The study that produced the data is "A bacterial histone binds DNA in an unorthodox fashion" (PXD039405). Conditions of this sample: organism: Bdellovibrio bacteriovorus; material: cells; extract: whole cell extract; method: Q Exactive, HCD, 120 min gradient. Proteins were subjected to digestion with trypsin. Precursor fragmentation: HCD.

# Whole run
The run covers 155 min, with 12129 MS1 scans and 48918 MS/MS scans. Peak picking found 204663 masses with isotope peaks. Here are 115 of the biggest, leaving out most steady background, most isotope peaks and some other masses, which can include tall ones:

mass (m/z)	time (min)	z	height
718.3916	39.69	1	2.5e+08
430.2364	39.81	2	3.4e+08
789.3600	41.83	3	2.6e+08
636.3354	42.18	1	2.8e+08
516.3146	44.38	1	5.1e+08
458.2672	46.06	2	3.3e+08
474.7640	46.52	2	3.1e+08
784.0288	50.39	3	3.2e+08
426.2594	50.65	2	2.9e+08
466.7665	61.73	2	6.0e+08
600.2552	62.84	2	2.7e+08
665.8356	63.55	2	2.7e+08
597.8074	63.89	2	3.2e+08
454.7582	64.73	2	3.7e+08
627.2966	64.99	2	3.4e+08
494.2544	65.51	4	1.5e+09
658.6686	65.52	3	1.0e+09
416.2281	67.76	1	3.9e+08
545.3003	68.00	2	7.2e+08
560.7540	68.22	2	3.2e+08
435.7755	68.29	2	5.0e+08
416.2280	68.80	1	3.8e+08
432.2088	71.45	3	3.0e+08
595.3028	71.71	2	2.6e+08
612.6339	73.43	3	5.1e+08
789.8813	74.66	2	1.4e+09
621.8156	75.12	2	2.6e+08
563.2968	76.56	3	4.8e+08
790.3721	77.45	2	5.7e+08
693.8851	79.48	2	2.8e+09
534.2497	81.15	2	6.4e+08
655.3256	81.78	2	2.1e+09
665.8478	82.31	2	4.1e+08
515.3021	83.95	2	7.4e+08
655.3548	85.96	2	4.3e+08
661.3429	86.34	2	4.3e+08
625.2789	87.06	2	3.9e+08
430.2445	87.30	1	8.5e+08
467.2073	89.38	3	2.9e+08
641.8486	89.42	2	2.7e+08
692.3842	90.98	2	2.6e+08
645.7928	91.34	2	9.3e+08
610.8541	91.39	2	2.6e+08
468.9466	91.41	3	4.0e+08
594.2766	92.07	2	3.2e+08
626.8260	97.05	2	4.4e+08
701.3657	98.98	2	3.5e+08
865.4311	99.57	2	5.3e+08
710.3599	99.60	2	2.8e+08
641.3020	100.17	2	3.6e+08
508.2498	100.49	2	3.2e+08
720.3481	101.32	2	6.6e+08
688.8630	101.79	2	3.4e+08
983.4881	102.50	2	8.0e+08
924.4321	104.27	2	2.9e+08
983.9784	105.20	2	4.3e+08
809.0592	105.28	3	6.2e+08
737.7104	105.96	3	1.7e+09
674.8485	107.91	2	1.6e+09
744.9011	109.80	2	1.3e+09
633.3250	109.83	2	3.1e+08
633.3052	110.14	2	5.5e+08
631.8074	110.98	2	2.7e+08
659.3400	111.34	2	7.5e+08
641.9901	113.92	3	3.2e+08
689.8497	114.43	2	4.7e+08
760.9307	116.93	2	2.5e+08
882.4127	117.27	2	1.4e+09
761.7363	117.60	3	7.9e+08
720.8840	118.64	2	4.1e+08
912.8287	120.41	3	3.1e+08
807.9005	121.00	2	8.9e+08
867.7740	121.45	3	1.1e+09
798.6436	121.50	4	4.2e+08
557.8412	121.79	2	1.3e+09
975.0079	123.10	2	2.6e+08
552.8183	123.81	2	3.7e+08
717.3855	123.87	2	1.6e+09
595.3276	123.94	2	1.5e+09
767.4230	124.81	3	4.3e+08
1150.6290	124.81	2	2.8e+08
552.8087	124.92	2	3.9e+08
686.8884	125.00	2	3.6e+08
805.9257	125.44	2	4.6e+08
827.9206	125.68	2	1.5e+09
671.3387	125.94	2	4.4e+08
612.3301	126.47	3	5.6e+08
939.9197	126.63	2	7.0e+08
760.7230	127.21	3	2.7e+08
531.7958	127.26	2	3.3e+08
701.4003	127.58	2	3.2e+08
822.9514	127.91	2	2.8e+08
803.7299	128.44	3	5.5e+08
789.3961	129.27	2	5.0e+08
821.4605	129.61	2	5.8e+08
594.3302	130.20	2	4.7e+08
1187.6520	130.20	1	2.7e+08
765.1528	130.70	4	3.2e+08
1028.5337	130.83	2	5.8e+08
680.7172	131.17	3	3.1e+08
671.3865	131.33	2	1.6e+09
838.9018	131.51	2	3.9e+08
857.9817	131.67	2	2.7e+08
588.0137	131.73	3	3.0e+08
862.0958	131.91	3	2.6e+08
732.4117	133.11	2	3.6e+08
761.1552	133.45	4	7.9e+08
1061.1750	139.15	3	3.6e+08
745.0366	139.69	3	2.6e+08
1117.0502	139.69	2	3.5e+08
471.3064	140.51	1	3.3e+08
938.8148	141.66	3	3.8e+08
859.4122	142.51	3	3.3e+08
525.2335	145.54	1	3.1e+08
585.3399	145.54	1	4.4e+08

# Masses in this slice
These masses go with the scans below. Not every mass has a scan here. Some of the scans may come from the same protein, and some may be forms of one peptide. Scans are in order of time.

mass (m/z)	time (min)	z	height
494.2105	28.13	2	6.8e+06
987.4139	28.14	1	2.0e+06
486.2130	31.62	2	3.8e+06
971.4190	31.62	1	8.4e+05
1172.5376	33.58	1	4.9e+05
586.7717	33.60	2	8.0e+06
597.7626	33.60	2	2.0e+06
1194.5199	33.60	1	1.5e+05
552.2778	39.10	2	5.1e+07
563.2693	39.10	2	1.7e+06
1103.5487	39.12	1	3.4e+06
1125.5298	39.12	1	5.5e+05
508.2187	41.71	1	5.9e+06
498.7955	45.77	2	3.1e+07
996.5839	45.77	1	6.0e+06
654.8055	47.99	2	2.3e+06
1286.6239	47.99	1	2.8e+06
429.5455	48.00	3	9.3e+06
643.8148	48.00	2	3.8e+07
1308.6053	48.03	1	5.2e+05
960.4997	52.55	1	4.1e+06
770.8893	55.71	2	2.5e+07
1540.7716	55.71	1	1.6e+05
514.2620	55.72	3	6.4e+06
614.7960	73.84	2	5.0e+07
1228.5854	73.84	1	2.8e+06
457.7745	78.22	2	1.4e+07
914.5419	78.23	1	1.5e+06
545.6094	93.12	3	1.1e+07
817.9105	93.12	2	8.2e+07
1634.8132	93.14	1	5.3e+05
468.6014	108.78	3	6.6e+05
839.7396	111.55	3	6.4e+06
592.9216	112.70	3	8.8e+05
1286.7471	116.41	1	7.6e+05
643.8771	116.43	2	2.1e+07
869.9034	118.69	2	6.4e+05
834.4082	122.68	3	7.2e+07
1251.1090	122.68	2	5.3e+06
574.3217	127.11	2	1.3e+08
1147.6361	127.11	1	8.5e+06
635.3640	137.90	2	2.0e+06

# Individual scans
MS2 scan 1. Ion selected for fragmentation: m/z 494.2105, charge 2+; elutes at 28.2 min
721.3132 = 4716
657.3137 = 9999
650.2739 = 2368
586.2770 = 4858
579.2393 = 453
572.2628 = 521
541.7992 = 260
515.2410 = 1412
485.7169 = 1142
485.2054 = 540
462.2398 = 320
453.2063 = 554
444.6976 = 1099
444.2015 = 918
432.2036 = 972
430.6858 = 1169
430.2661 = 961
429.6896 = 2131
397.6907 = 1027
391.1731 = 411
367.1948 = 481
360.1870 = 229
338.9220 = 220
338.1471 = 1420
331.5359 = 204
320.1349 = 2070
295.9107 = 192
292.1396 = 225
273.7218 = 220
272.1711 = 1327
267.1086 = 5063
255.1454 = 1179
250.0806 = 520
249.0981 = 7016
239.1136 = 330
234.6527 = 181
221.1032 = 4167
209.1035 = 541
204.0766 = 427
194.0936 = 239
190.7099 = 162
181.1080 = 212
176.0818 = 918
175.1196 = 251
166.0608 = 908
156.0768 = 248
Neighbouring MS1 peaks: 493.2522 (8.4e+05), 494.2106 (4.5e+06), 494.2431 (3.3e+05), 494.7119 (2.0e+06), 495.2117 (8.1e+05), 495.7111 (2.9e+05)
Proposed peptides:
1) EHAAM[Oxidation]C[Carbamidomethyl]PR - 0.99
Explained peaks: y1 (175.1196); y2 (272.1711); y3 (432.2036); y4 (579.2393); y5 (650.2739); y6 (721.3132); y7^2+ (429.6896); b2 (267.1086); b3 (338.1471); y2-NH3 (255.1454); y4-CH4SO (515.2410); y5-CH4SO (586.2770); y6-CH4SO (657.3137); y7-CH4SO^2+ (397.6907); b2-H2O (249.0981); b3-H2O (320.1349); b4-H2O (391.1731); a2 (239.1136); precursor-H2O^2+ (485.2054); HA-CO internal (181.1080); HA internal (209.1035)

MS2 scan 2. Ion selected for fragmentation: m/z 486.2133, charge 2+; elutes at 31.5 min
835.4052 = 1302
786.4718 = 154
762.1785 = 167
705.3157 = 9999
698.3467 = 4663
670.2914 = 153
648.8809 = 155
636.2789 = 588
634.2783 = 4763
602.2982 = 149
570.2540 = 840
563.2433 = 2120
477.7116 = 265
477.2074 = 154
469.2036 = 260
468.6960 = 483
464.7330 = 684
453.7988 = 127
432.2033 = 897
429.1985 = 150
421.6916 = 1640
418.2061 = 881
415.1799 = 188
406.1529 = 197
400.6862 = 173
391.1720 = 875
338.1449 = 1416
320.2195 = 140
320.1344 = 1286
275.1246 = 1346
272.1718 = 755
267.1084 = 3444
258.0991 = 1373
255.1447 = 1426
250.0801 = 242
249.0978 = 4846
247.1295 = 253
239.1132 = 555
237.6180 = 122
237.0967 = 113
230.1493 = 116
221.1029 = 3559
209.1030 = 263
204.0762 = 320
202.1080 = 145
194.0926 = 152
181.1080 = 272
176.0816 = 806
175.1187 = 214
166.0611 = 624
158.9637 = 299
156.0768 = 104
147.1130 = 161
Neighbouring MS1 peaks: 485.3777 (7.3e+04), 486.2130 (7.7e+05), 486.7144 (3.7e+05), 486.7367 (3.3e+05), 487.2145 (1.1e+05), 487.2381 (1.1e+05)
Compared with scan 1, this peptide measures about 15.99 Da lighter. Recurring here: scan 1's b2, b3, y1, y2 and y3. Shifted by that mass, divided by the ion's charge: that scan's y4 to 563.2433, y5 to 634.2783, y6 to 705.3157, y7^2+ to 421.6916.
Proposed peptides:
1) EHAAMC[Carbamidomethyl]PR - 0.99
Explained peaks: y1 (175.1187); y2 (272.1718); y3 (432.2033); y4 (563.2433); y5 (634.2783); y6 (705.3157); y7^2+ (421.6916); b2 (267.1084); b3 (338.1449); y2-NH3 (255.1447); y3-NH3 (415.1799); b2-H2O (249.0978); b3-H2O (320.1344); b4-H2O (391.1720); a2 (239.1132); precursor-H2O^2+ (477.2074); HA-CO internal (181.1080); HA internal (209.1030)

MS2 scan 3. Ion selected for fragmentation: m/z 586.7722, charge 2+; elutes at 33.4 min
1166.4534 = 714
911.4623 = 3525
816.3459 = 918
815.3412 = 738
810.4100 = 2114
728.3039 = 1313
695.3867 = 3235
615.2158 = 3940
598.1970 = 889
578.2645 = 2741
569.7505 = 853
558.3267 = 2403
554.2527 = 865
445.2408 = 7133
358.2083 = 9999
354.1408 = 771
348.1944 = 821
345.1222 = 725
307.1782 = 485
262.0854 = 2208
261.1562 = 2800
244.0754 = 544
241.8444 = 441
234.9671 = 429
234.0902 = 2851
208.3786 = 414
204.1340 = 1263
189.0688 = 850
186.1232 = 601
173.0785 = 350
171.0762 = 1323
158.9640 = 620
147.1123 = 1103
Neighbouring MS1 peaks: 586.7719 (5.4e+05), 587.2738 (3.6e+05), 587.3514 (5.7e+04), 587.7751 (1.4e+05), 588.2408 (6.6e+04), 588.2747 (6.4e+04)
Proposed peptides:
1) C[Carbamidomethyl]TTDHISPGGK - 0.99
Explained peaks: y1 (147.1123); y2 (204.1340); y3 (261.1562); y4 (358.2083); y5 (445.2408); y6 (558.3267); y7 (695.3867); y7^2+ (348.1944); y8 (810.4100); y9 (911.4623); b2 (262.0854); b5 (615.2158); b6 (728.3039); b7 (815.3412); y2-H2O (186.1232); b2-H2O (244.0754); b3-H2O (345.1222); a2 (234.0902); precursor-NH3^2+ (578.2645); TDH internal (354.1408)

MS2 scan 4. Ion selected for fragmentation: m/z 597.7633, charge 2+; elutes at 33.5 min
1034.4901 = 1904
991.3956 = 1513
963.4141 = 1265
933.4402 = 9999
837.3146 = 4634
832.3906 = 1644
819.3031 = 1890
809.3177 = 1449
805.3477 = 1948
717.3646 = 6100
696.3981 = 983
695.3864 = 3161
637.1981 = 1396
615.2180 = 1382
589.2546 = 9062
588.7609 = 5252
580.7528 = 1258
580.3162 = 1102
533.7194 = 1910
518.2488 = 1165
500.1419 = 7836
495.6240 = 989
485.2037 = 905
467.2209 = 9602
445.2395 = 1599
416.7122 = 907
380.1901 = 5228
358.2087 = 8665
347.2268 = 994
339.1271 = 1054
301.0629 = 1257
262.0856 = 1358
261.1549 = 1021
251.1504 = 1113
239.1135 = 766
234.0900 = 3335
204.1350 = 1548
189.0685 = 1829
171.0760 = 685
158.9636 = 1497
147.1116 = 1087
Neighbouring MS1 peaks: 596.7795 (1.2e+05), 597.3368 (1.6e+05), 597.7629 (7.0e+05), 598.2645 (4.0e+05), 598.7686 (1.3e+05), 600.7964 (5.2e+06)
Compared with scan 3, this peptide measures about 21.98 Da heavier. Shared peaks include scan 3's b2, y1, y2, y3, y4, y5 and y7. Shifted by that mass: that scan's b5 to 637.1981, b7 to 837.3146, y8 to 832.3906, y9 to 933.4402.
Proposed peptides:
1) C[Carbamidomethyl]TTDHISPGGK and a sodium ion in place of a proton (+21.982 Da), position not fixed by the fragments - 0.90
Explained peaks: y1 (147.1116); y2 (204.1350); y3 (261.1549); y4 (358.2087); y5 (445.2395); y7 (695.3864); y8 (832.3906); y9 (933.4402); y9^2+ (467.2209); y10 (1034.4901); b2 (262.0856); b4 (500.1419); b5 (637.1981); b7 (837.3146); b9 (991.3956); b7-H2O (819.3031); a2 (234.0900); a7 (809.3177); precursor-H2O^2+ (588.7609); precursor-NH3^2+ (589.2546); HI internal (251.1504)

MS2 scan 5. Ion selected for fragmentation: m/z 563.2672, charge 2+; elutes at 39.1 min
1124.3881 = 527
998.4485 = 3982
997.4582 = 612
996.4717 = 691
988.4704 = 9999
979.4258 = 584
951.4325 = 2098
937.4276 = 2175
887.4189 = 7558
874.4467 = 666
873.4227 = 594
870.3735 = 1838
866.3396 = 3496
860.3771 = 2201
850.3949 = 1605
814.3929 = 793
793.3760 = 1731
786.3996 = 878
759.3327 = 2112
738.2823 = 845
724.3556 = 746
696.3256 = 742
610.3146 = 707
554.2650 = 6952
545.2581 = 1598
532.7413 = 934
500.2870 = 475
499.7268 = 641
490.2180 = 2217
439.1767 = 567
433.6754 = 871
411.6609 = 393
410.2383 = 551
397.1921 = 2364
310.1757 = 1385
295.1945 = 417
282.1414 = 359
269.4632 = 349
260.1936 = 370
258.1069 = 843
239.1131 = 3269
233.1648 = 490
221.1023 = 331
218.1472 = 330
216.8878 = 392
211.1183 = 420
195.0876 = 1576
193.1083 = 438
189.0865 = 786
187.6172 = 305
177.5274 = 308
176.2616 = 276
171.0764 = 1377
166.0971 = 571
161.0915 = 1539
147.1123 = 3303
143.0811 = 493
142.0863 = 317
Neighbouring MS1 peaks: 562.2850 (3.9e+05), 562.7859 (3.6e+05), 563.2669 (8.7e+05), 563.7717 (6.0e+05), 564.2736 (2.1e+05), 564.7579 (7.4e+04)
Proposed peptides:
1) HTYNAEQLK with a sodium ion in place of a proton (+21.982 Da); the site is not settled - 0.90
Explained peaks: y1 (147.1123); y2 (260.1936); y5 (610.3146); y6 (724.3556); y7 (887.4189); y8 (988.4704); b2 (239.1131); b6 (738.2823); b7 (866.3396); b7^2+ (433.6754); b8 (979.4258); b8^2+ (490.2180); b2-H2O (221.1023); a2 (211.1183); a8 (951.4325); precursor-H2O^2+ (554.2650)

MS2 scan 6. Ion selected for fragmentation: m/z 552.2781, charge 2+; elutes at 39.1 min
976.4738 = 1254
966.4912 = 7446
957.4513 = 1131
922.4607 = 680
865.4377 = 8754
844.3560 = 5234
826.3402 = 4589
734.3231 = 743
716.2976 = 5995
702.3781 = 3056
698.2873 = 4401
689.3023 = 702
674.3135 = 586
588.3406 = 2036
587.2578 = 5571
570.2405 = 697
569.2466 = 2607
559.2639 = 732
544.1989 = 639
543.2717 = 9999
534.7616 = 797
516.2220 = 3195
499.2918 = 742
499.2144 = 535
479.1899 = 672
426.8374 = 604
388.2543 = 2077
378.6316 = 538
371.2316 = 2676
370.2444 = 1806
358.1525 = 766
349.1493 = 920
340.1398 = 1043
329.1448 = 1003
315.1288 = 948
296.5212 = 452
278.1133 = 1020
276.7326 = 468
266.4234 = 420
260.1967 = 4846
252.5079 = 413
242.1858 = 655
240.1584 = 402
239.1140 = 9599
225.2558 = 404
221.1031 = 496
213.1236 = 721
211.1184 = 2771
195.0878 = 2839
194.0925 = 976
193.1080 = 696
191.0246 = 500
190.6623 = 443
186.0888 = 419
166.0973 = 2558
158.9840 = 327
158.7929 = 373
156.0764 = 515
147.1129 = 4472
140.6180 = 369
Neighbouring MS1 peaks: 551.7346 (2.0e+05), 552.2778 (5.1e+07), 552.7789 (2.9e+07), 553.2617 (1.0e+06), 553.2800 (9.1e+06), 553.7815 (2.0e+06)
Against scan 5, this peptide measures about 21.98 Da lighter. The peaks in common include scan 5's b2, y1 and y2. Shifted by that mass: that scan's b6 to 716.2976, b7 to 844.3560, b8 to 957.4513, y5 to 588.3406, y6 to 702.3781.
Proposed peptides:
1) HTYNAEQLK - 0.99
Explained peaks: y1 (147.1129); y2 (260.1967); y3 (388.2543); y5 (588.3406); y6 (702.3781); y7 (865.4377); y8 (966.4912); b2 (239.1140); b4 (516.2220); b5 (587.2578); b6 (716.2976); b7 (844.3560); b8 (957.4513); y2-H2O (242.1858); y3-H2O (370.2444); y3-NH3 (371.2316); y4-H2O (499.2918); b2-H2O (221.1031); b5-H2O (569.2466); b5-NH3 (570.2405); b6-H2O (698.2873); b7-H2O (826.3402); a2 (211.1184); a5 (559.2639); precursor-H2O^2+ (543.2717); NA internal (186.0888); YN internal (278.1133); NAE internal (315.1288); AEQ internal (329.1448); YNA internal (349.1493)

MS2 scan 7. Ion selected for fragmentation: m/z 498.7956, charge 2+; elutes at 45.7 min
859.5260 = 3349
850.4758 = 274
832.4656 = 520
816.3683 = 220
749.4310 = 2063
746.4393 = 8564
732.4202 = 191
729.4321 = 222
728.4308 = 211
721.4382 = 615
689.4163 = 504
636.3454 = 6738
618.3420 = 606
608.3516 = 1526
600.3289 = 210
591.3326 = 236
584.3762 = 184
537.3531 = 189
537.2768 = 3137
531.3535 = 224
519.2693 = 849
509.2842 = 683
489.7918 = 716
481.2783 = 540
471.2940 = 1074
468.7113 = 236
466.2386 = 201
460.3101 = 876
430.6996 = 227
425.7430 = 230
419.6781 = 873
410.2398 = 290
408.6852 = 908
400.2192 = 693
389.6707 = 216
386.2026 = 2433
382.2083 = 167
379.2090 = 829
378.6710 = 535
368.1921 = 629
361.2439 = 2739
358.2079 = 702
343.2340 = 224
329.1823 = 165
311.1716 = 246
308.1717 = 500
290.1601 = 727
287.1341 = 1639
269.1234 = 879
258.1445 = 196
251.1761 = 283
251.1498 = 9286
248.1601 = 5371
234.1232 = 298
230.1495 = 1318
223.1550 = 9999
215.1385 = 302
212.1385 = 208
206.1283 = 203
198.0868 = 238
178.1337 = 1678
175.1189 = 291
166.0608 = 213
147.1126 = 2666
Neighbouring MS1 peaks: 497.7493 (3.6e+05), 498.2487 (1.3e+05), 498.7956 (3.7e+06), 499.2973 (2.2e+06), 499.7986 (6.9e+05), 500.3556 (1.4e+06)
Proposed peptides:
1) HLGASAVITK - 0.99
Explained peaks: y1 (147.1126); y2 (248.1601); y3 (361.2439); y4 (460.3101); y5 (531.3535); y7 (689.4163); y8 (746.4393); y9 (859.5260); b2 (251.1498); b3 (308.1717); b4 (379.2090); b5 (466.2386); b6 (537.2768); b7 (636.3454); b8 (749.4310); b9 (850.4758); b9^2+ (425.7430); y2-H2O (230.1495); y3-H2O (343.2340); y8-H2O (728.4308); b3-H2O (290.1601); b6-H2O (519.2693); b7-H2O (618.3420); b9-H2O (832.4656); a2 (223.1550); a6 (509.2842); a7 (608.3516); a8 (721.4382); precursor-H2O^2+ (489.7918); IT internal (215.1385); SAV internal (258.1445); GASA internal (287.1341); LGAS internal (329.1823)

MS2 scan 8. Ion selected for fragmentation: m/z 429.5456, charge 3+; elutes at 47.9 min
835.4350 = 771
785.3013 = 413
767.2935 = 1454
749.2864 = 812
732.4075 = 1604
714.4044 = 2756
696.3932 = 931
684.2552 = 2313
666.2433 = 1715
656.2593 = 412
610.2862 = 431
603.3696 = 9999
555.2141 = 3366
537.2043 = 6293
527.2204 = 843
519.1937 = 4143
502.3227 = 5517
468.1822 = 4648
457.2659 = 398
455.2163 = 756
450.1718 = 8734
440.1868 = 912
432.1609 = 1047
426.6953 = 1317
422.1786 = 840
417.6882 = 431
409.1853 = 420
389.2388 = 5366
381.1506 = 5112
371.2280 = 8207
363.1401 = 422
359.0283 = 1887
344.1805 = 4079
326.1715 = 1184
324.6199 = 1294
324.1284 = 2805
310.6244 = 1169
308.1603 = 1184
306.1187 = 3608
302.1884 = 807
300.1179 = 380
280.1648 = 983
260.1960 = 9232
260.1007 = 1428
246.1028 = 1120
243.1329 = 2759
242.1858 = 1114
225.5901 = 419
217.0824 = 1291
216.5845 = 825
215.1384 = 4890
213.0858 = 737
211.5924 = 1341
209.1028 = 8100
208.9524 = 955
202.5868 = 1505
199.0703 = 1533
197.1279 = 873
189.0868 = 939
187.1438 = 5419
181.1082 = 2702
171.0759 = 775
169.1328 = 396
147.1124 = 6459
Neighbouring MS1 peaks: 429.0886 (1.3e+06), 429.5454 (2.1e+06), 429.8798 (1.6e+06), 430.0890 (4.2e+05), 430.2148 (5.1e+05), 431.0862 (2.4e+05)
Proposed peptides:
1) HADGSSETIELK - 0.99
Explained peaks: y1 (147.1124); y2 (260.1960); y3 (389.2388); y4 (502.3227); y5 (603.3696); y5^2+ (302.1884); y6 (732.4075); b2 (209.1028); b3 (324.1284); b4 (381.1506); b5 (468.1822); b6 (555.2141); b7 (684.2552); b8 (785.3013); y2-H2O (242.1858); y3-H2O (371.2280); y6-H2O (714.4044); b3-H2O (306.1187); b4-H2O (363.1401); b5-H2O (450.1718); b5-H2O^2+ (225.5901); b6-H2O (537.2043); b7-H2O (666.2433); b8-H2O (767.2935); a2 (181.1082); a5 (440.1868); a6 (527.2204); a7 (656.2593); TI-CO internal (187.1438); SE-CO internal (189.0868); TI-H2O internal (197.1279); SE-H2O internal (199.0703); TI internal (215.1384); SE internal (217.0824); IE internal (243.1329); ETI-H2O internal (326.1715); ETI internal (344.1805); TIEL internal (457.2659)

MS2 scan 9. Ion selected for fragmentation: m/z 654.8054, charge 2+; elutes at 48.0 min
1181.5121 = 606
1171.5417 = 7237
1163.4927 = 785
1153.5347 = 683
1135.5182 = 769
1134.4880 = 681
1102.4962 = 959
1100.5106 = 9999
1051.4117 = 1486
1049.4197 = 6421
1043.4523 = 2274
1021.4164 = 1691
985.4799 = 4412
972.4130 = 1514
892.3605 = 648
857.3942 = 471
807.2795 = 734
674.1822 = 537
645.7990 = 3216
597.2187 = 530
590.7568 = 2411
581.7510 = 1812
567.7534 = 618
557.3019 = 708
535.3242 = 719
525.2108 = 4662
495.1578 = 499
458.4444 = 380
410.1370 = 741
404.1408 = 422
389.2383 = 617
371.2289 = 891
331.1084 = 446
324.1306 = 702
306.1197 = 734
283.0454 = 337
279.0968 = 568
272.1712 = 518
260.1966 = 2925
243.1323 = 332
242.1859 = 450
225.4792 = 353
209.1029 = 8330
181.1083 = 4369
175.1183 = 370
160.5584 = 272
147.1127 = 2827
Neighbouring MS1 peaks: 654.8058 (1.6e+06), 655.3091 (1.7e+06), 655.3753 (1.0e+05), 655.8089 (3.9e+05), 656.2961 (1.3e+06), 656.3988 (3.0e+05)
Against scan 8, this peptide measures about 21.98 Da heavier. The peaks in common include scan 8's b2, b3, y1, y2 and y3. Shifted by that mass: that scan's b8 to 807.2795.
Proposed peptides:
1) HADGSSETIELK with a sodium ion in place of a proton (+21.982 Da); the site is not settled - 0.90
Explained peaks: y1 (147.1127); y2 (260.1966); y3 (389.2383); y9 (985.4799); y10 (1100.5106); y11 (1171.5417); b2 (209.1029); b3 (324.1306); b8 (807.2795); b10 (1049.4197); b10^2+ (525.2108); b11^2+ (581.7510); y2-H2O (242.1859); y3-H2O (371.2289); y11-H2O (1153.5347); b3-H2O (306.1197); a2 (181.1083); a10 (1021.4164); precursor-H2O^2+ (645.7990); IE internal (243.1323)

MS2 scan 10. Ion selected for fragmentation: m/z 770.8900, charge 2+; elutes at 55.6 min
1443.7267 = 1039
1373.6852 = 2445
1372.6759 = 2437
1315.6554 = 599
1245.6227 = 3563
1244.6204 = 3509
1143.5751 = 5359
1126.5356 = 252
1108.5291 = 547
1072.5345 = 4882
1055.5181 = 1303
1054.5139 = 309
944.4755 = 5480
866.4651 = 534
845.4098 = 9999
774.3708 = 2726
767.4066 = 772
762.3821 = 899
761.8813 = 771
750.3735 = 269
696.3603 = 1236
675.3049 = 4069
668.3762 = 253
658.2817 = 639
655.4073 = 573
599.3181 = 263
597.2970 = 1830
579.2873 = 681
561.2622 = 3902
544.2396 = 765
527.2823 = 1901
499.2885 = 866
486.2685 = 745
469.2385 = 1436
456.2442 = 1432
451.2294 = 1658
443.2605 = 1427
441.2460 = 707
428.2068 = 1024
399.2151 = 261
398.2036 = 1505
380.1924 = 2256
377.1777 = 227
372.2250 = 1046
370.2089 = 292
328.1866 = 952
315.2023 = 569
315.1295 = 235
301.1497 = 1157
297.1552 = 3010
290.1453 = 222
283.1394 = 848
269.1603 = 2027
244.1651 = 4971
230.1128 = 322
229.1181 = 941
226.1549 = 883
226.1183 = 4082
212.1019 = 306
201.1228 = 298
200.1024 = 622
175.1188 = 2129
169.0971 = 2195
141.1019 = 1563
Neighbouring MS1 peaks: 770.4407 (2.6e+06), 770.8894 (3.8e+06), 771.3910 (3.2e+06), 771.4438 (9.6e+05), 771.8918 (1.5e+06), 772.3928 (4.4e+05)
Proposed peptides:
1) PAGATAQVAVNPSSDR - 0.99
Explained peaks: y1 (175.1188); y2 (290.1453); y3 (377.1777); y5 (561.2622); y6 (675.3049); y7 (774.3708); y8 (845.4098); y9 (944.4755); y10 (1072.5345); y11 (1143.5751); y12 (1244.6204); y13 (1315.6554); y14 (1372.6759); y15 (1443.7267); b2 (169.0971); b3 (226.1183); b4 (297.1552); b5 (398.2036); b6 (469.2385); b7 (597.2970); b8 (696.3603); b9 (767.4066); b10 (866.4651); y5-NH3 (544.2396); y6-NH3 (658.2817); y10-H2O (1054.5139); y10-NH3 (1055.5181); y11-NH3 (1126.5356); b5-H2O (380.1924); b6-H2O (451.2294); b7-H2O (579.2873); b9-NH3 (750.3735); a2 (141.1019); a4 (269.1603); a5 (370.2089); a6 (441.2460); a8 (668.3762); precursor-H2O^2+ (761.8813); precursor-NH3^2+ (762.3821); AQ internal (200.1024); NP internal (212.1019); GAT internal (230.1128); TAQ-H2O internal (283.1394); TAQ internal (301.1497); y12 isotope (1245.6227); y14 isotope (1373.6852)

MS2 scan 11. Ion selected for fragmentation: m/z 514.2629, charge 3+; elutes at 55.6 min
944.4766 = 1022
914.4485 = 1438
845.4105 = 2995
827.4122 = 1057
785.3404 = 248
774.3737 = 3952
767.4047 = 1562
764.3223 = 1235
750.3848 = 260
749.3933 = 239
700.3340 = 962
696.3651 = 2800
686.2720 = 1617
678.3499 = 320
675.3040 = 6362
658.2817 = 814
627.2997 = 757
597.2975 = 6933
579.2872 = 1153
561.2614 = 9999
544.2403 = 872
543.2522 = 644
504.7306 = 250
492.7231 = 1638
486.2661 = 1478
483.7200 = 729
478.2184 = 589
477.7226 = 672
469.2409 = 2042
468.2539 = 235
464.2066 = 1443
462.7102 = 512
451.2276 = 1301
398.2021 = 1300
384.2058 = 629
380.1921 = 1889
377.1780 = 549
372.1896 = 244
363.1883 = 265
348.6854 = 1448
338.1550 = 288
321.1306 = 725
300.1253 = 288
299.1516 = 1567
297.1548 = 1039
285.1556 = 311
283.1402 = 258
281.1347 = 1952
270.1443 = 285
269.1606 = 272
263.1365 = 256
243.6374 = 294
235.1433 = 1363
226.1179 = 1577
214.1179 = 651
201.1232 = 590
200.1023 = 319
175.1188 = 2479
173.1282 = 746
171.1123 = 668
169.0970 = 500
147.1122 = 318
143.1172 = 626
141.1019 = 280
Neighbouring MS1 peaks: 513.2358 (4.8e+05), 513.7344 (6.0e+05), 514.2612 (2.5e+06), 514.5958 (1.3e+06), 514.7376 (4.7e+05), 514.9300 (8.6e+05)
Same neutral mass as scan 10, at another charge and at about the same time. Recurring here: that scan's b9, y1, y3, y5, y6, y7, y8 and y9.
Proposed peptides:
1) PAGATAQVAVNPSSDR - 0.99
Explained peaks: y1 (175.1188); y3 (377.1780); y4 (464.2066); y5 (561.2614); y5^2+ (281.1347); y6 (675.3040); y6^2+ (338.1550); y7 (774.3737); y8 (845.4105); y9 (944.4766); b2 (169.0970); b3 (226.1179); b4 (297.1548); b5 (398.2021); b6 (469.2409); b7 (597.2975); b8 (696.3651); b9 (767.4047); y5-H2O (543.2522); y5-NH3 (544.2403); y6-NH3 (658.2817); b5-H2O (380.1921); b6-H2O (451.2276); b7-H2O (579.2872); b8-H2O (678.3499); b9-H2O (749.3933); a2 (141.1019); a4 (269.1606); VA-CO internal (143.1172); VA internal (171.1123); AQ internal (200.1023); VN internal (214.1179); AVN internal (285.1556); ATAQ internal (372.1896)

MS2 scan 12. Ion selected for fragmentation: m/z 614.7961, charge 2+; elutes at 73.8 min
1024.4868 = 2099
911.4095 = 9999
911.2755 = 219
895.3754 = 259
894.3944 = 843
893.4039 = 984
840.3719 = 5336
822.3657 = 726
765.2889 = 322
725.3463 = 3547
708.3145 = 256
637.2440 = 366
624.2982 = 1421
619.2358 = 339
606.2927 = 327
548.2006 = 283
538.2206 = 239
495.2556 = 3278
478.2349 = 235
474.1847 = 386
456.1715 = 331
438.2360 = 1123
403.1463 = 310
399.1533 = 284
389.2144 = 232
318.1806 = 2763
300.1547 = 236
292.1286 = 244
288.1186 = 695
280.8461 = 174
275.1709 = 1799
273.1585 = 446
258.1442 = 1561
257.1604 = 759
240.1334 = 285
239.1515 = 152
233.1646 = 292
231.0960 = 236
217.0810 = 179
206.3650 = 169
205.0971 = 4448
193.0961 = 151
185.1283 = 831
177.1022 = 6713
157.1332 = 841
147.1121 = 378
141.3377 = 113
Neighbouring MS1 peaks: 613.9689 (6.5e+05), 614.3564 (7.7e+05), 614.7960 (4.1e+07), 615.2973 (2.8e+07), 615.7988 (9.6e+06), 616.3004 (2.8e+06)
Proposed peptides:
1) GFIADTEGYQK - 0.99
Explained peaks: y1 (147.1121); y2 (275.1709); y3 (438.2360); y4 (495.2556); y5 (624.2982); y6 (725.3463); y7 (840.3719); y8 (911.4095); y9 (1024.4868); b2 (205.0971); b3 (318.1806); b4 (389.2144); y2-H2O (257.1604); y2-NH3 (258.1442); y6-NH3 (708.3145); y7-H2O (822.3657); y8-H2O (893.4039); a2 (177.1022); IA-CO internal (157.1332); IA internal (185.1283); DT internal (217.0810); TE internal (231.0960); ADT internal (288.1186); YQ internal (292.1286); IAD internal (300.1547); DTEG internal (403.1463)

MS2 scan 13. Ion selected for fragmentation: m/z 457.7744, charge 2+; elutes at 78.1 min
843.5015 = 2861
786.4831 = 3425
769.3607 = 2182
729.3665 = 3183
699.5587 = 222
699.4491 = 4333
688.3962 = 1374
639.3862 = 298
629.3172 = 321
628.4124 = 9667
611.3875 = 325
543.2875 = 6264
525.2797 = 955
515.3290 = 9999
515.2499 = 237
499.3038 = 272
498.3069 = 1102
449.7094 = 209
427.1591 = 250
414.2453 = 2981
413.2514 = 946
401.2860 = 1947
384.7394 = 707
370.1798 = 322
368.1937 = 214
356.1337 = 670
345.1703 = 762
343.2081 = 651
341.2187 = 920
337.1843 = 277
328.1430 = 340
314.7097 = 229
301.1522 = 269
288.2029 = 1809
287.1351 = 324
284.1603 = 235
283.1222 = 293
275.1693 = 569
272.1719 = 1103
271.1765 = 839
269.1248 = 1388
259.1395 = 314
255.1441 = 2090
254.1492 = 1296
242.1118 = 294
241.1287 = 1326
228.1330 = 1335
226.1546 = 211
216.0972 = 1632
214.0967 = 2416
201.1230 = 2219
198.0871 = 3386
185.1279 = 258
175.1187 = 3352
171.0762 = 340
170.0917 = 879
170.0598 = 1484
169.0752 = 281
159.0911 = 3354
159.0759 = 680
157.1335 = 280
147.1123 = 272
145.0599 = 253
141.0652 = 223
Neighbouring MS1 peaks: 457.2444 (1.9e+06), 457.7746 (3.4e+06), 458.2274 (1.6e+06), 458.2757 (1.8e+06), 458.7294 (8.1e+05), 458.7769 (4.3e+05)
Proposed peptides:
1) AGSALNLIR - 0.99
Explained peaks: y1 (175.1187); y2 (288.2029); y3 (401.2860); y4 (515.3290); y5 (628.4124); y5^2+ (314.7097); y6 (699.4491); y7 (786.4831); y8 (843.5015); b3 (216.0972); b4 (287.1351); y2-NH3 (271.1765); y4-NH3 (498.3069); y5-NH3 (611.3875); y7-H2O^2+ (384.7394); y8-H2O^2+ (413.2514); b3-H2O (198.0871); b4-H2O (269.1248); a4 (259.1395); SA-H2O internal (141.0652); GS internal (145.0599); AL-CO internal (157.1335); SA internal (159.0759); AL internal (185.1279); LN internal (228.1330); LNL internal (341.2187)
Further peaks fit a co-eluting peptide: WWEAAPR/2 at m/z 458.23, with y2 (272.1719); y3 (343.2081); y4 (414.2453); y5 (543.2875); y6 (729.3665)

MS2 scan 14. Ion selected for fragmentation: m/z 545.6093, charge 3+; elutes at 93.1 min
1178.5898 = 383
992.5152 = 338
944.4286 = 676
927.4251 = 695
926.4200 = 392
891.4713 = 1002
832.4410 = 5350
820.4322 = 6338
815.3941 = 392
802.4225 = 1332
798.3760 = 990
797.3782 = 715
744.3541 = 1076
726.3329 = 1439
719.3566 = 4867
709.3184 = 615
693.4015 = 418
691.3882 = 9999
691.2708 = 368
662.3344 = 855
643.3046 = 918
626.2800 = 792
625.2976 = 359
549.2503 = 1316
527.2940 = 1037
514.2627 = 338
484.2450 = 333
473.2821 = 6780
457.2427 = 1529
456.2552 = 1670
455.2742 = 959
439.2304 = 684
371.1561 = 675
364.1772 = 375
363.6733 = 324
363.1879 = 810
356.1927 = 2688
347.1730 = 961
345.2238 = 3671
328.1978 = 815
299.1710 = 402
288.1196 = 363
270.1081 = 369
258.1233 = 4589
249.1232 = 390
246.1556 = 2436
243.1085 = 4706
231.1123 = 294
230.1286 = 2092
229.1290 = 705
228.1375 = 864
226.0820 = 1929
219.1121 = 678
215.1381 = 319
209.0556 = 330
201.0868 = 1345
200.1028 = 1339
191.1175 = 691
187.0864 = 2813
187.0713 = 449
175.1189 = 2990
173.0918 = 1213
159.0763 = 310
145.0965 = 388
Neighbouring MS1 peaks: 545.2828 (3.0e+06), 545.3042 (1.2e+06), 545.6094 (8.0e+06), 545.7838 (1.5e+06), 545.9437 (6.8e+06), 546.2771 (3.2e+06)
Proposed peptides:
1) NQLTGETAEFAQVAR - 0.99
Explained peaks: y1 (175.1189); y2 (246.1556); y3 (345.2238); y4 (473.2821); y6 (691.3882); y7 (820.4322); y8 (891.4713); y9 (992.5152); y11 (1178.5898); b2 (243.1085); b3 (356.1927); b4 (457.2427); b5 (514.2627); b6 (643.3046); b7 (744.3541); b8 (815.3941); b9 (944.4286); y2-NH3 (229.1290); y4-H2O (455.2742); y4-NH3 (456.2552); y5-NH3 (527.2940); y7-H2O (802.4225); b2-NH3 (226.0820); b4-H2O (439.2304); b6-H2O (625.2976); b6-NH3 (626.2800); b8-H2O (797.3782); b9-H2O (926.4200); a3 (328.1978); TA-CO internal (145.0965); TG internal (159.0763); TA internal (173.0918); GE internal (187.0713); FA-CO internal (191.1175); AQ internal (200.1028); AE internal (201.0868); LT internal (215.1381); FA internal (219.1121); TGE-H2O internal (270.1081); TGE internal (288.1196); AQV internal (299.1710); FAQ internal (347.1730)

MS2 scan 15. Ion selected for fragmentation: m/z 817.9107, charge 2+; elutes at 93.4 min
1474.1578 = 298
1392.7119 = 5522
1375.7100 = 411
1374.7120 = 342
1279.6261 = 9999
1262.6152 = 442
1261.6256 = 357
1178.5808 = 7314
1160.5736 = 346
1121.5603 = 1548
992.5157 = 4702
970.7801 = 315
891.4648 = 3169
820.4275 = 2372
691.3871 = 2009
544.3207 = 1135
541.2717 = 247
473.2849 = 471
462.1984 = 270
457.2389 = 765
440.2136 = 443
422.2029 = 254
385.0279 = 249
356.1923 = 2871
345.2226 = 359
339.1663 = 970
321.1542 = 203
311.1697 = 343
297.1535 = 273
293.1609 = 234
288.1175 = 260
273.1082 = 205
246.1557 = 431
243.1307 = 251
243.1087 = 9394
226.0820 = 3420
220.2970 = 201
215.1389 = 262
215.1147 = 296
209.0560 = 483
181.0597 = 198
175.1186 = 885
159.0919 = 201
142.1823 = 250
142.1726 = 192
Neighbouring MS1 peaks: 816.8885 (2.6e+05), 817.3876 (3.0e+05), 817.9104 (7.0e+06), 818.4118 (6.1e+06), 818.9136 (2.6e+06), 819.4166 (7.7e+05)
Same neutral mass as scan 14, in a different charge state and at about the same time. The peaks in common include scan 14's y2, y3, y4, y6, y7, y8, y9 and y11.
Proposed peptides:
1) NQLTGETAEFAQVAR - 0.99
Explained peaks: y1 (175.1186); y2 (246.1557); y3 (345.2226); y4 (473.2849); y5 (544.3207); y6 (691.3871); y7 (820.4275); y8 (891.4648); y9 (992.5157); y10 (1121.5603); y11 (1178.5808); y12 (1279.6261); y13 (1392.7119); b2 (243.1087); b3 (356.1923); b4 (457.2389); y11-H2O (1160.5736); y12-H2O (1261.6256); y13-H2O (1374.7120); b2-NH3 (226.0820); b3-NH3 (339.1663); b4-NH3 (440.2136); a2 (215.1147); LT internal (215.1389); TGE internal (288.1175); y13-H2O isotope (1375.7100)

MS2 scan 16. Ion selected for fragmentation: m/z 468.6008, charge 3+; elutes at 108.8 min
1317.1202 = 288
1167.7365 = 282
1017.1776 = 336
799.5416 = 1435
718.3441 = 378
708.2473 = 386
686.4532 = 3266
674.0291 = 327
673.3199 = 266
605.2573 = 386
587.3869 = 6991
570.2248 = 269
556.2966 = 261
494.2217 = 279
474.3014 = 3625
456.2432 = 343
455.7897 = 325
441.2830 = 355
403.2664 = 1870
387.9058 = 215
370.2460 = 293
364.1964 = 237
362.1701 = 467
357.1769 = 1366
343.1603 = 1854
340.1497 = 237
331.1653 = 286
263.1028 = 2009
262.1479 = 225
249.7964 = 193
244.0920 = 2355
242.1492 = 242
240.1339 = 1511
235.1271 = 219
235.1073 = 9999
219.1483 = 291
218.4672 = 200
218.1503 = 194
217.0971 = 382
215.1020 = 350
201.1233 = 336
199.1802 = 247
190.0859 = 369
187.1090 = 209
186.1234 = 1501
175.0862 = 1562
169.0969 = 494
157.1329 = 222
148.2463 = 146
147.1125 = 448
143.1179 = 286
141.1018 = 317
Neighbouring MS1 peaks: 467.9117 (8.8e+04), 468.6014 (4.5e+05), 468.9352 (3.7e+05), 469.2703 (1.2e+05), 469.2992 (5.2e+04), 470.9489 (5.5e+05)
Proposed peptides:
1) DFVDQLVLAK[Carbamidomethyl]AK - 0.90
Explained peaks: y1 (147.1125); y2 (218.1503); y3 (403.2664); y4 (474.3014); y5 (587.3869); y6 (686.4532); y7 (799.5416); b2 (263.1028); b3 (362.1701); b5 (605.2573); b6 (718.3441); y2-NH3 (201.1233); y8-NH3^2+ (455.7897); a2 (235.1073); VD-CO internal (187.1090); VD internal (215.1020); QL internal (242.1492); DQ internal (244.0920); VDQ internal (343.1603); DQL internal (357.1769); LAK[Carbamidomethyl] internal (370.2460); LAK[Carbamidomethyl]A internal (441.2830); VDQL internal (456.2432)

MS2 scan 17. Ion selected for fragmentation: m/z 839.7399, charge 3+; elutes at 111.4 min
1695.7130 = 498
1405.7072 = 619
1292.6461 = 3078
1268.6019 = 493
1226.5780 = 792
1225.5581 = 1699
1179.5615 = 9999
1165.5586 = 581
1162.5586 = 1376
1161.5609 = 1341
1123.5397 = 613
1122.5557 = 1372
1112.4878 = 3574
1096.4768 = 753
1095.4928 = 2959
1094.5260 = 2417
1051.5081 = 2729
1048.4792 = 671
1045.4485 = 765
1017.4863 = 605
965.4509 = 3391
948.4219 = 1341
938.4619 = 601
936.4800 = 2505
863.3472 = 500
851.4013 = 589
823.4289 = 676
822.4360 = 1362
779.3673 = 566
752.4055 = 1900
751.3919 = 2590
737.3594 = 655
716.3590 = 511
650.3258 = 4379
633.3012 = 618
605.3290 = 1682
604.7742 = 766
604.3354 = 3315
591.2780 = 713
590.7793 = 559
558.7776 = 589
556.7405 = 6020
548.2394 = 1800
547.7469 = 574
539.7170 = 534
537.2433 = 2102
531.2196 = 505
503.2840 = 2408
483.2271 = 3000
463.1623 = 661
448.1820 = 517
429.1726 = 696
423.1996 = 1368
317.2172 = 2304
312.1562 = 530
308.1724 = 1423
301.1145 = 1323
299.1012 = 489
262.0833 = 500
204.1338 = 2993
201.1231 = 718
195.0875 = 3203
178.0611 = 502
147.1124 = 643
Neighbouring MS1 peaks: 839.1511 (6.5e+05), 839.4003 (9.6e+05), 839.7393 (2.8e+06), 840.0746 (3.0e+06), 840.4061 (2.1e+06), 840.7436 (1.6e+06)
Proposed peptides:
1) GHLDNISNNM[Oxidation]LLGADNAFTGEIGK - 0.99
Explained peaks: y1 (147.1124); y2 (204.1338); y3 (317.2172); y5 (503.2840); y6 (604.3354); y7 (751.3919); y8 (822.4360); y9 (936.4800); y10 (1051.5081); y11 (1122.5557); y12 (1179.5615); y13 (1292.6461); b2 (195.0875); b3 (308.1724); b4 (423.1996); b5 (537.2433); b6 (650.3258); b7 (737.3594); b8 (851.4013); b9 (965.4509); b9^2+ (483.2271); b10 (1112.4878); b10^2+ (556.7405); b11 (1225.5581); y12-H2O (1161.5609); b6-NH3 (633.3012); b9-NH3 (948.4219); b10-CH4SO (1048.4792); b10-H2O^2+ (547.7469); b10-NH3^2+ (548.2394); b11-NH3^2+ (604.7742); IS internal (201.1231); NM[Oxidation] internal (262.0833); ADN internal (301.1145); DNAF internal (448.1820); SNNM[Oxidation] internal (463.1623); y12-H2O isotope (1162.5586)

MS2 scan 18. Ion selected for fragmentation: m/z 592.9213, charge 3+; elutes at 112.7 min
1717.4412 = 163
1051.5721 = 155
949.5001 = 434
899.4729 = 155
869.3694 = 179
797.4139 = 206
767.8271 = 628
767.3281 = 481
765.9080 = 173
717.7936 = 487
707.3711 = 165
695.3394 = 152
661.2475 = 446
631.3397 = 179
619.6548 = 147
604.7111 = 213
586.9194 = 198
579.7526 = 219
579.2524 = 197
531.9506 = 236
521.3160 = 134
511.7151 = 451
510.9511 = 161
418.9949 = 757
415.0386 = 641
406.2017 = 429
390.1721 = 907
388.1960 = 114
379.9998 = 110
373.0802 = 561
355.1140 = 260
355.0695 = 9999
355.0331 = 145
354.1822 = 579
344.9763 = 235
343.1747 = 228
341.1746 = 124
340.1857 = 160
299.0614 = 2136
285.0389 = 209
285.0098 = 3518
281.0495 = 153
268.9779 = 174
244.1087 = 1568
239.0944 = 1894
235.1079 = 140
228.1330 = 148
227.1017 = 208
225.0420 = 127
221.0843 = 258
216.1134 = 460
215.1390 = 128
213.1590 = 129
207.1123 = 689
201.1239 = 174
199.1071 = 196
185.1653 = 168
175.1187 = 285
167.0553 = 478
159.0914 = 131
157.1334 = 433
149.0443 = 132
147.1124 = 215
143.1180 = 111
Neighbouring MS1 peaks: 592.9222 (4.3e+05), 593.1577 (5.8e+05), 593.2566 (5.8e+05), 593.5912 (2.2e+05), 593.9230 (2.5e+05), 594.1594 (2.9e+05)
Proposed peptides:
1) GWVIIGDENYGEGSSR plus a calcium ion in place of two protons (+37.947 Da), site not determined - 0.40
Explained peaks: y1 (175.1187); y4 (406.2017); y8 (869.3694); y11^2+ (604.7111); y12^2+ (661.2475); y13^2+ (717.7936); y14^2+ (767.3281); b2 (244.1087); b3 (343.1747); y4-H2O (388.1960); a2 (216.1134); precursor-H2O^3+ (586.9194); immonium W (159.0914); y14^2+ isotope (767.8271)

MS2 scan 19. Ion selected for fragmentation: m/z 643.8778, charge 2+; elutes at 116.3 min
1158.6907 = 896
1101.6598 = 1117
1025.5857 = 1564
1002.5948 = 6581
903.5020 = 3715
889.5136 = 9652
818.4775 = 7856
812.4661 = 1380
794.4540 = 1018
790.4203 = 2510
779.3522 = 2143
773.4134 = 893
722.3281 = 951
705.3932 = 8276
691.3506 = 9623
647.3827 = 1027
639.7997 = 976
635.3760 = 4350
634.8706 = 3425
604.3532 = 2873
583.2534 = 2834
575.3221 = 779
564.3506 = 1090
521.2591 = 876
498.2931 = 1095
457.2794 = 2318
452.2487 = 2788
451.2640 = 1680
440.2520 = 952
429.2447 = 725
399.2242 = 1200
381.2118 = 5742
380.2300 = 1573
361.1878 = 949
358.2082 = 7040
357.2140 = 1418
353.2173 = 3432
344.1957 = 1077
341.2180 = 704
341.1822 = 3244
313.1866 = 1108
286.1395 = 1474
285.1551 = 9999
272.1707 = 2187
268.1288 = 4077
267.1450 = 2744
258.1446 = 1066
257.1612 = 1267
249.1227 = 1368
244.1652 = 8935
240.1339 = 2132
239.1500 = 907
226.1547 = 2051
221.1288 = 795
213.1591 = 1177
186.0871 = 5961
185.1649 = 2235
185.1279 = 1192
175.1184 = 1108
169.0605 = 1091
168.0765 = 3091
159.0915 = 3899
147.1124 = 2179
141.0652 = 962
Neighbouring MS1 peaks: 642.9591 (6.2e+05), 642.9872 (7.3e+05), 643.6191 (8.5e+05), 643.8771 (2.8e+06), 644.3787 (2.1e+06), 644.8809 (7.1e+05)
Proposed peptides:
1) QGVLALTFVNPK - 0.99
Explained peaks: y1 (147.1124); y2 (244.1652); y3 (358.2082); y4 (457.2794); y6 (705.3932); y7 (818.4775); y8 (889.5136); y9 (1002.5948); y10 (1101.6598); y11 (1158.6907); b2 (186.0871); b3 (285.1551); y2-H2O (226.1547); y3-NH3 (341.1822); y4-NH3 (440.2520); y6-H2O^2+ (344.1957); b2-H2O (168.0765); b2-NH3 (169.0605); b3-H2O (267.1450); b3-NH3 (268.1288); b4-H2O (380.2300); b4-NH3 (381.2118); b5-H2O (451.2640); b5-NH3 (452.2487); b6-H2O (564.3506); b8-H2O (812.4661); b10-H2O (1025.5857); a3 (257.1612); precursor-H2O^2+ (634.8706); LA internal (185.1279); VL-CO internal (185.1649); VL internal (213.1591); TF-CO internal (221.1288); TF internal (249.1227); GVLA internal (341.2180); FVN internal (361.1878); precursor-H2O^2+ isotope (635.3760)

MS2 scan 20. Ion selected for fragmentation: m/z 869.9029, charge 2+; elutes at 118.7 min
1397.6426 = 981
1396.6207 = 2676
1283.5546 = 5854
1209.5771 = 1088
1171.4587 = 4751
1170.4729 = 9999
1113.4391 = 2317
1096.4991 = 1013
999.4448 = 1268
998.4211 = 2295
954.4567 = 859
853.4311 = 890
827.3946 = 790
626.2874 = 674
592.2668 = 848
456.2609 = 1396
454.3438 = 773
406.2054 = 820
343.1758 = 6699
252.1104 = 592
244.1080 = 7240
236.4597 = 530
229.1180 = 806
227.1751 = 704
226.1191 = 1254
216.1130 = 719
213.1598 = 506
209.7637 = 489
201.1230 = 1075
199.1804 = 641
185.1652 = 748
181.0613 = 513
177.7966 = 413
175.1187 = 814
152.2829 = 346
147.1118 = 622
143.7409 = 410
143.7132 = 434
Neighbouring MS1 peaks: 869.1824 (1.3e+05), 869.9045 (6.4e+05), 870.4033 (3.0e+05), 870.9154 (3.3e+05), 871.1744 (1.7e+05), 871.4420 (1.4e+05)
Proposed peptides:
1) GWVIIGDENYGEGSSR - 0.99
Explained peaks: y1 (175.1187); y4 (406.2054); y6 (592.2668); y9 (998.4211); y10 (1113.4391); y11 (1170.4729); y12 (1283.5546); y13 (1396.6207); b2 (244.1080); b3 (343.1758); b4 (456.2609); a2 (216.1130); VI-CO internal (185.1652); II-CO internal (199.1804); VI internal (213.1598); II internal (227.1751)

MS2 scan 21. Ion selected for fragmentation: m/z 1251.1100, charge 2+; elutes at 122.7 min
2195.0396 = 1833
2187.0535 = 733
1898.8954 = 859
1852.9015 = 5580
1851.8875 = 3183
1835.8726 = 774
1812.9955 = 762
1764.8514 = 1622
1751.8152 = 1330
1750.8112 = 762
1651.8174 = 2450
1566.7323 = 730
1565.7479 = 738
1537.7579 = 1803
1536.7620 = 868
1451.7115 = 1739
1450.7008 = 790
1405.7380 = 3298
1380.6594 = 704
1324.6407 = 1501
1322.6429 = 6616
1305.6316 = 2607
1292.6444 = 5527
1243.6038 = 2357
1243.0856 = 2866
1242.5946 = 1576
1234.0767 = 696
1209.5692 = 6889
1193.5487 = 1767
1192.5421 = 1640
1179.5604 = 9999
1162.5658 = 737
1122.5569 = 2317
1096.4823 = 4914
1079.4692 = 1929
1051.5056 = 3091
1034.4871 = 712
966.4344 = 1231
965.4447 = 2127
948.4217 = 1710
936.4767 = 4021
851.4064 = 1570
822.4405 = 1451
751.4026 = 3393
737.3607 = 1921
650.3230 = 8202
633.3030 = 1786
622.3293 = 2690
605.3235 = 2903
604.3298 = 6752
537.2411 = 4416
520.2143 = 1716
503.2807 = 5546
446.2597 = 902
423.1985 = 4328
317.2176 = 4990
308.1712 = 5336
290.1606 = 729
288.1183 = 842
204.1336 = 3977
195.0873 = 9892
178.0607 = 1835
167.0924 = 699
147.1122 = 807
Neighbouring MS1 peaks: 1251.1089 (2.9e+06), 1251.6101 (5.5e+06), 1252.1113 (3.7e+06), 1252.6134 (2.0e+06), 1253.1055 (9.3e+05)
Compared with scan 17, this peptide measures about 15.99 Da lighter. Recurring here: scan 17's y5, y6, y7, y8, y9, y10, y12 and y13. Shifted by that mass: scan 17's b10 to 1096.4823, b11 to 1209.5692.
Proposed peptides:
1) GHLDNISNNMLLGADNAFTGEIGK - 0.99
Explained peaks: y1 (147.1122); y2 (204.1336); y3 (317.2176); y4 (446.2597); y5 (503.2807); y6 (604.3298); y7 (751.4026); y8 (822.4405); y9 (936.4767); y10 (1051.5056); y12 (1179.5604); y13 (1292.6444); y14 (1405.7380); y15 (1536.7620); y17 (1764.8514); y18 (1851.8875); b2 (195.0873); b3 (308.1712); b4 (423.1985); b5 (537.2411); b6 (650.3230); b7 (737.3607); b8 (851.4064); b9 (965.4447); b10 (1096.4823); b11 (1209.5692); b12 (1322.6429); b14 (1450.7008); b15 (1565.7479); b17 (1750.8112); y10-NH3 (1034.4871); b3-H2O (290.1606); b5-NH3 (520.2143); b6-NH3 (633.3030); b9-NH3 (948.4217); b10-NH3 (1079.4692); b11-NH3 (1192.5421); b12-NH3 (1305.6316); a2 (167.0924); a6 (622.3293); precursor-NH3^2+ (1242.5946); TGE internal (288.1183); b11-NH3 isotope (1193.5487); precursor-NH3^2+ isotope (1243.0856); b17 isotope (1751.8152); y18 isotope (1852.9015)

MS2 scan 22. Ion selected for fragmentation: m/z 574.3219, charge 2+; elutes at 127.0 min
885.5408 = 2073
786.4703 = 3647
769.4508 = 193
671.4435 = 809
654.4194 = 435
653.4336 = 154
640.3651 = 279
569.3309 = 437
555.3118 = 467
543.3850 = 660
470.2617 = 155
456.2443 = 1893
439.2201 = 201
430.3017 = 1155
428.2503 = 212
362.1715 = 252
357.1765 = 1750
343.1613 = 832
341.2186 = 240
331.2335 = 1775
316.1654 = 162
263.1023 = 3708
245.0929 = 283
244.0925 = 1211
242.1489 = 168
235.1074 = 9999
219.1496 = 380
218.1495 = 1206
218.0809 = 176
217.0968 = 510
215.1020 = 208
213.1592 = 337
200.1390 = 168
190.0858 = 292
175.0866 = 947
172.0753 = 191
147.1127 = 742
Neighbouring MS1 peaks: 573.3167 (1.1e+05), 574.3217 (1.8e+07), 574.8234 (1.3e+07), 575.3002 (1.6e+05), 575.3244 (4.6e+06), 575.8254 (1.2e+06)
Against scan 16, this peptide measures about 256.15 Da lighter. The peaks in common include that scan's b2, b3, y1 and y2. Moved by the same mass: that scan's y5 to 331.2335 (y3 here), y6 to 430.3017 (y4 here), y7 to 543.3850 (y5 here).
Proposed peptides:
1) DFVDQLVLAK - 0.99
Explained peaks: y1 (147.1127); y2 (218.1495); y3 (331.2335); y4 (430.3017); y5 (543.3850); y6 (671.4435); y7 (786.4703); y8 (885.5408); b2 (263.1023); b3 (362.1715); y2-H2O (200.1390); y6-NH3 (654.4194); y7-NH3 (769.4508); b2-H2O (245.0929); a2 (235.1074); LV internal (213.1592); VD internal (215.1020); QL internal (242.1489); DQ internal (244.0925); QLV internal (341.2186); VDQ internal (343.1613); DQL internal (357.1765); VDQL internal (456.2443)

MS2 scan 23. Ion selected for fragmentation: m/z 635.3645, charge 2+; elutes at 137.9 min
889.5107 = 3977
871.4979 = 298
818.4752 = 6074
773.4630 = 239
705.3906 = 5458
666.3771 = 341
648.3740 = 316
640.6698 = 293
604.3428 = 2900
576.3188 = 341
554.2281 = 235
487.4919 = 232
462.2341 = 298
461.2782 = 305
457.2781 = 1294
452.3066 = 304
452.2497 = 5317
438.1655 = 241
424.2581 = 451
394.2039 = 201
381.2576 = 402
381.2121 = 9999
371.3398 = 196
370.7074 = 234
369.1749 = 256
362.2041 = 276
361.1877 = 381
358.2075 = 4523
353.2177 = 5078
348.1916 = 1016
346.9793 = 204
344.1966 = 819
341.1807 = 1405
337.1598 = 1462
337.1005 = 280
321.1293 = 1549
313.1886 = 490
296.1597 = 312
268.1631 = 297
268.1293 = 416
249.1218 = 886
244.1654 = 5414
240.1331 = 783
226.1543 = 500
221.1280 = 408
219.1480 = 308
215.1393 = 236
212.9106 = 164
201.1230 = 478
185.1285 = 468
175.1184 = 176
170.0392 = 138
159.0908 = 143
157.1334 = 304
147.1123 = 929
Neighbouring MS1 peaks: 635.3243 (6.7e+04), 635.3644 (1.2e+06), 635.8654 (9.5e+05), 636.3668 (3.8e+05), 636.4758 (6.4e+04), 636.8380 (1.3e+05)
Compared with scan 19, this peptide measures about 17.03 Da lighter. The peaks in common include scan 19's y1, y2, y3, y4, y6, y7 and y8. Moved by the same mass: scan 19's b3 to 268.1293.
Proposed peptides:
1) [Gln->pyro-Glu]-QGVLALTFVNPK - 0.99
Explained peaks: y1 (147.1123); y2 (244.1654); y3 (358.2075); y4 (457.2781); y5 (604.3428); y6 (705.3906); y7 (818.4752); y8 (889.5107); b3 (268.1293); b4 (381.2121); b5 (452.2497); b7 (666.3771); y2-H2O (226.1543); y3-NH3 (341.1807); y6-H2O^2+ (344.1966); y8-H2O (871.4979); b7-H2O (648.3740); a3 (240.1331); a4 (353.2177); LA-CO internal (157.1334); LA internal (185.1285); LT internal (215.1393); TF-CO internal (221.1280); TF internal (249.1218); TFV internal (348.1916); FVN internal (361.1877); LTF internal (362.2041); LTFV internal (461.2782); TFVN internal (462.2341)

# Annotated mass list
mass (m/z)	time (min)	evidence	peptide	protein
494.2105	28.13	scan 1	EHAAM[Oxidation]C[Carbamidomethyl]PR	leuC
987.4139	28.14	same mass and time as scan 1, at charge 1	EHAAM[Oxidation]C[Carbamidomethyl]PR	leuC
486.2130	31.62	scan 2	EHAAMC[Carbamidomethyl]PR	leuC
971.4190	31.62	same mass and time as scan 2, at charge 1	EHAAMC[Carbamidomethyl]PR	leuC
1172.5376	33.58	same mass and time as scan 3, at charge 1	C[Carbamidomethyl]TTDHISPGGK	leuC
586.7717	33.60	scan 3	C[Carbamidomethyl]TTDHISPGGK	leuC
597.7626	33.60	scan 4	C[Carbamidomethyl]TTDHISPGGK with a sodium ion in place of a proton (+21.982 Da) (unlocalised)	leuC
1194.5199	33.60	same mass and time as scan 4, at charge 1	C[Carbamidomethyl]TTDHISPGGK, carrying a sodium ion in place of a proton (+21.982 Da) at an undetermined site	leuC
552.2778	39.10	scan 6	HTYNAEQLK	leuC
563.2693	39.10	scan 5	HTYNAEQLK plus a sodium ion in place of a proton (+21.982 Da), site not determined	leuC
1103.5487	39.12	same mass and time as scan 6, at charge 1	HTYNAEQLK	leuC
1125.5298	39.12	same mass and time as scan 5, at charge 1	HTYNAEQLK and a sodium ion in place of a proton (+21.982 Da), position not fixed by the fragments	leuC
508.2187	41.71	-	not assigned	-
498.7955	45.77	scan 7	HLGASAVITK	leuC
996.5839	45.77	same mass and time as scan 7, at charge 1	HLGASAVITK	leuC
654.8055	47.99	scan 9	HADGSSETIELK + a sodium ion in place of a proton (+21.982 Da) (site open)	leuC
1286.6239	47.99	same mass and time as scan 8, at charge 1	HADGSSETIELK	leuC
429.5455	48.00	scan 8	HADGSSETIELK	leuC
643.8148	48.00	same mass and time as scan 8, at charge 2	HADGSSETIELK	leuC
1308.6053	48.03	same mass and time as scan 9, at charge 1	HADGSSETIELK plus a sodium ion in place of a proton (+21.982 Da), site not determined	leuC
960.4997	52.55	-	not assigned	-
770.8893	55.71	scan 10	PAGATAQVAVNPSSDR	leuC
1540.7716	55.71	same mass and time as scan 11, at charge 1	PAGATAQVAVNPSSDR	leuC
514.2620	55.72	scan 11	PAGATAQVAVNPSSDR	leuC
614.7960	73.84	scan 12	GFIADTEGYQK	leuC
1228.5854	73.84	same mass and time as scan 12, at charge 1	GFIADTEGYQK	leuC
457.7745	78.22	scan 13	AGSALNLIR	leuC
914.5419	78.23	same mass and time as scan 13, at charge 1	AGSALNLIR	leuC
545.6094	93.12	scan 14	NQLTGETAEFAQVAR	leuC
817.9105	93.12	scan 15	NQLTGETAEFAQVAR	leuC
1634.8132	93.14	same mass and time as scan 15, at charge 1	NQLTGETAEFAQVAR	leuC
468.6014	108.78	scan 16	DFVDQLVLAK[Carbamidomethyl]AK	leuC
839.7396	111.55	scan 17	GHLDNISNNM[Oxidation]LLGADNAFTGEIGK	leuC
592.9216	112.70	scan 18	GWVIIGDENYGEGSSR and a calcium ion in place of two protons (+37.947 Da), position not fixed by the fragments (only a guess)	leuC, if the peptide is right
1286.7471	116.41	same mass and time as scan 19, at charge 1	QGVLALTFVNPK	leuC
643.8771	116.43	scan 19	QGVLALTFVNPK	leuC
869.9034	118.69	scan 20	GWVIIGDENYGEGSSR	leuC
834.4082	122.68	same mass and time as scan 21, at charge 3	GHLDNISNNMLLGADNAFTGEIGK	leuC
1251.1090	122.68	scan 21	GHLDNISNNMLLGADNAFTGEIGK	leuC
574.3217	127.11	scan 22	DFVDQLVLAK	leuC
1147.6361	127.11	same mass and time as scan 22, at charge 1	DFVDQLVLAK	leuC
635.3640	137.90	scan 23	[Gln->pyro-Glu]-QGVLALTFVNPK	leuC

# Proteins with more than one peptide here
- Scans 1, 2, 3, 4, 5, 6, 7, 8, 9, 10, 11, 12, 13, 14, 15, 16, 17, 19, 20, 21, 22 and 23: 14 peptides of Aconitate hydratase A (leuC, Q6MJJ3). These scans cover residues 512-538, 552-563, 566-576, 582-605, 608-622, 630-663, 676-687, 718-738 and 742-750 of its 752 residues. Scan 18 may belong here too.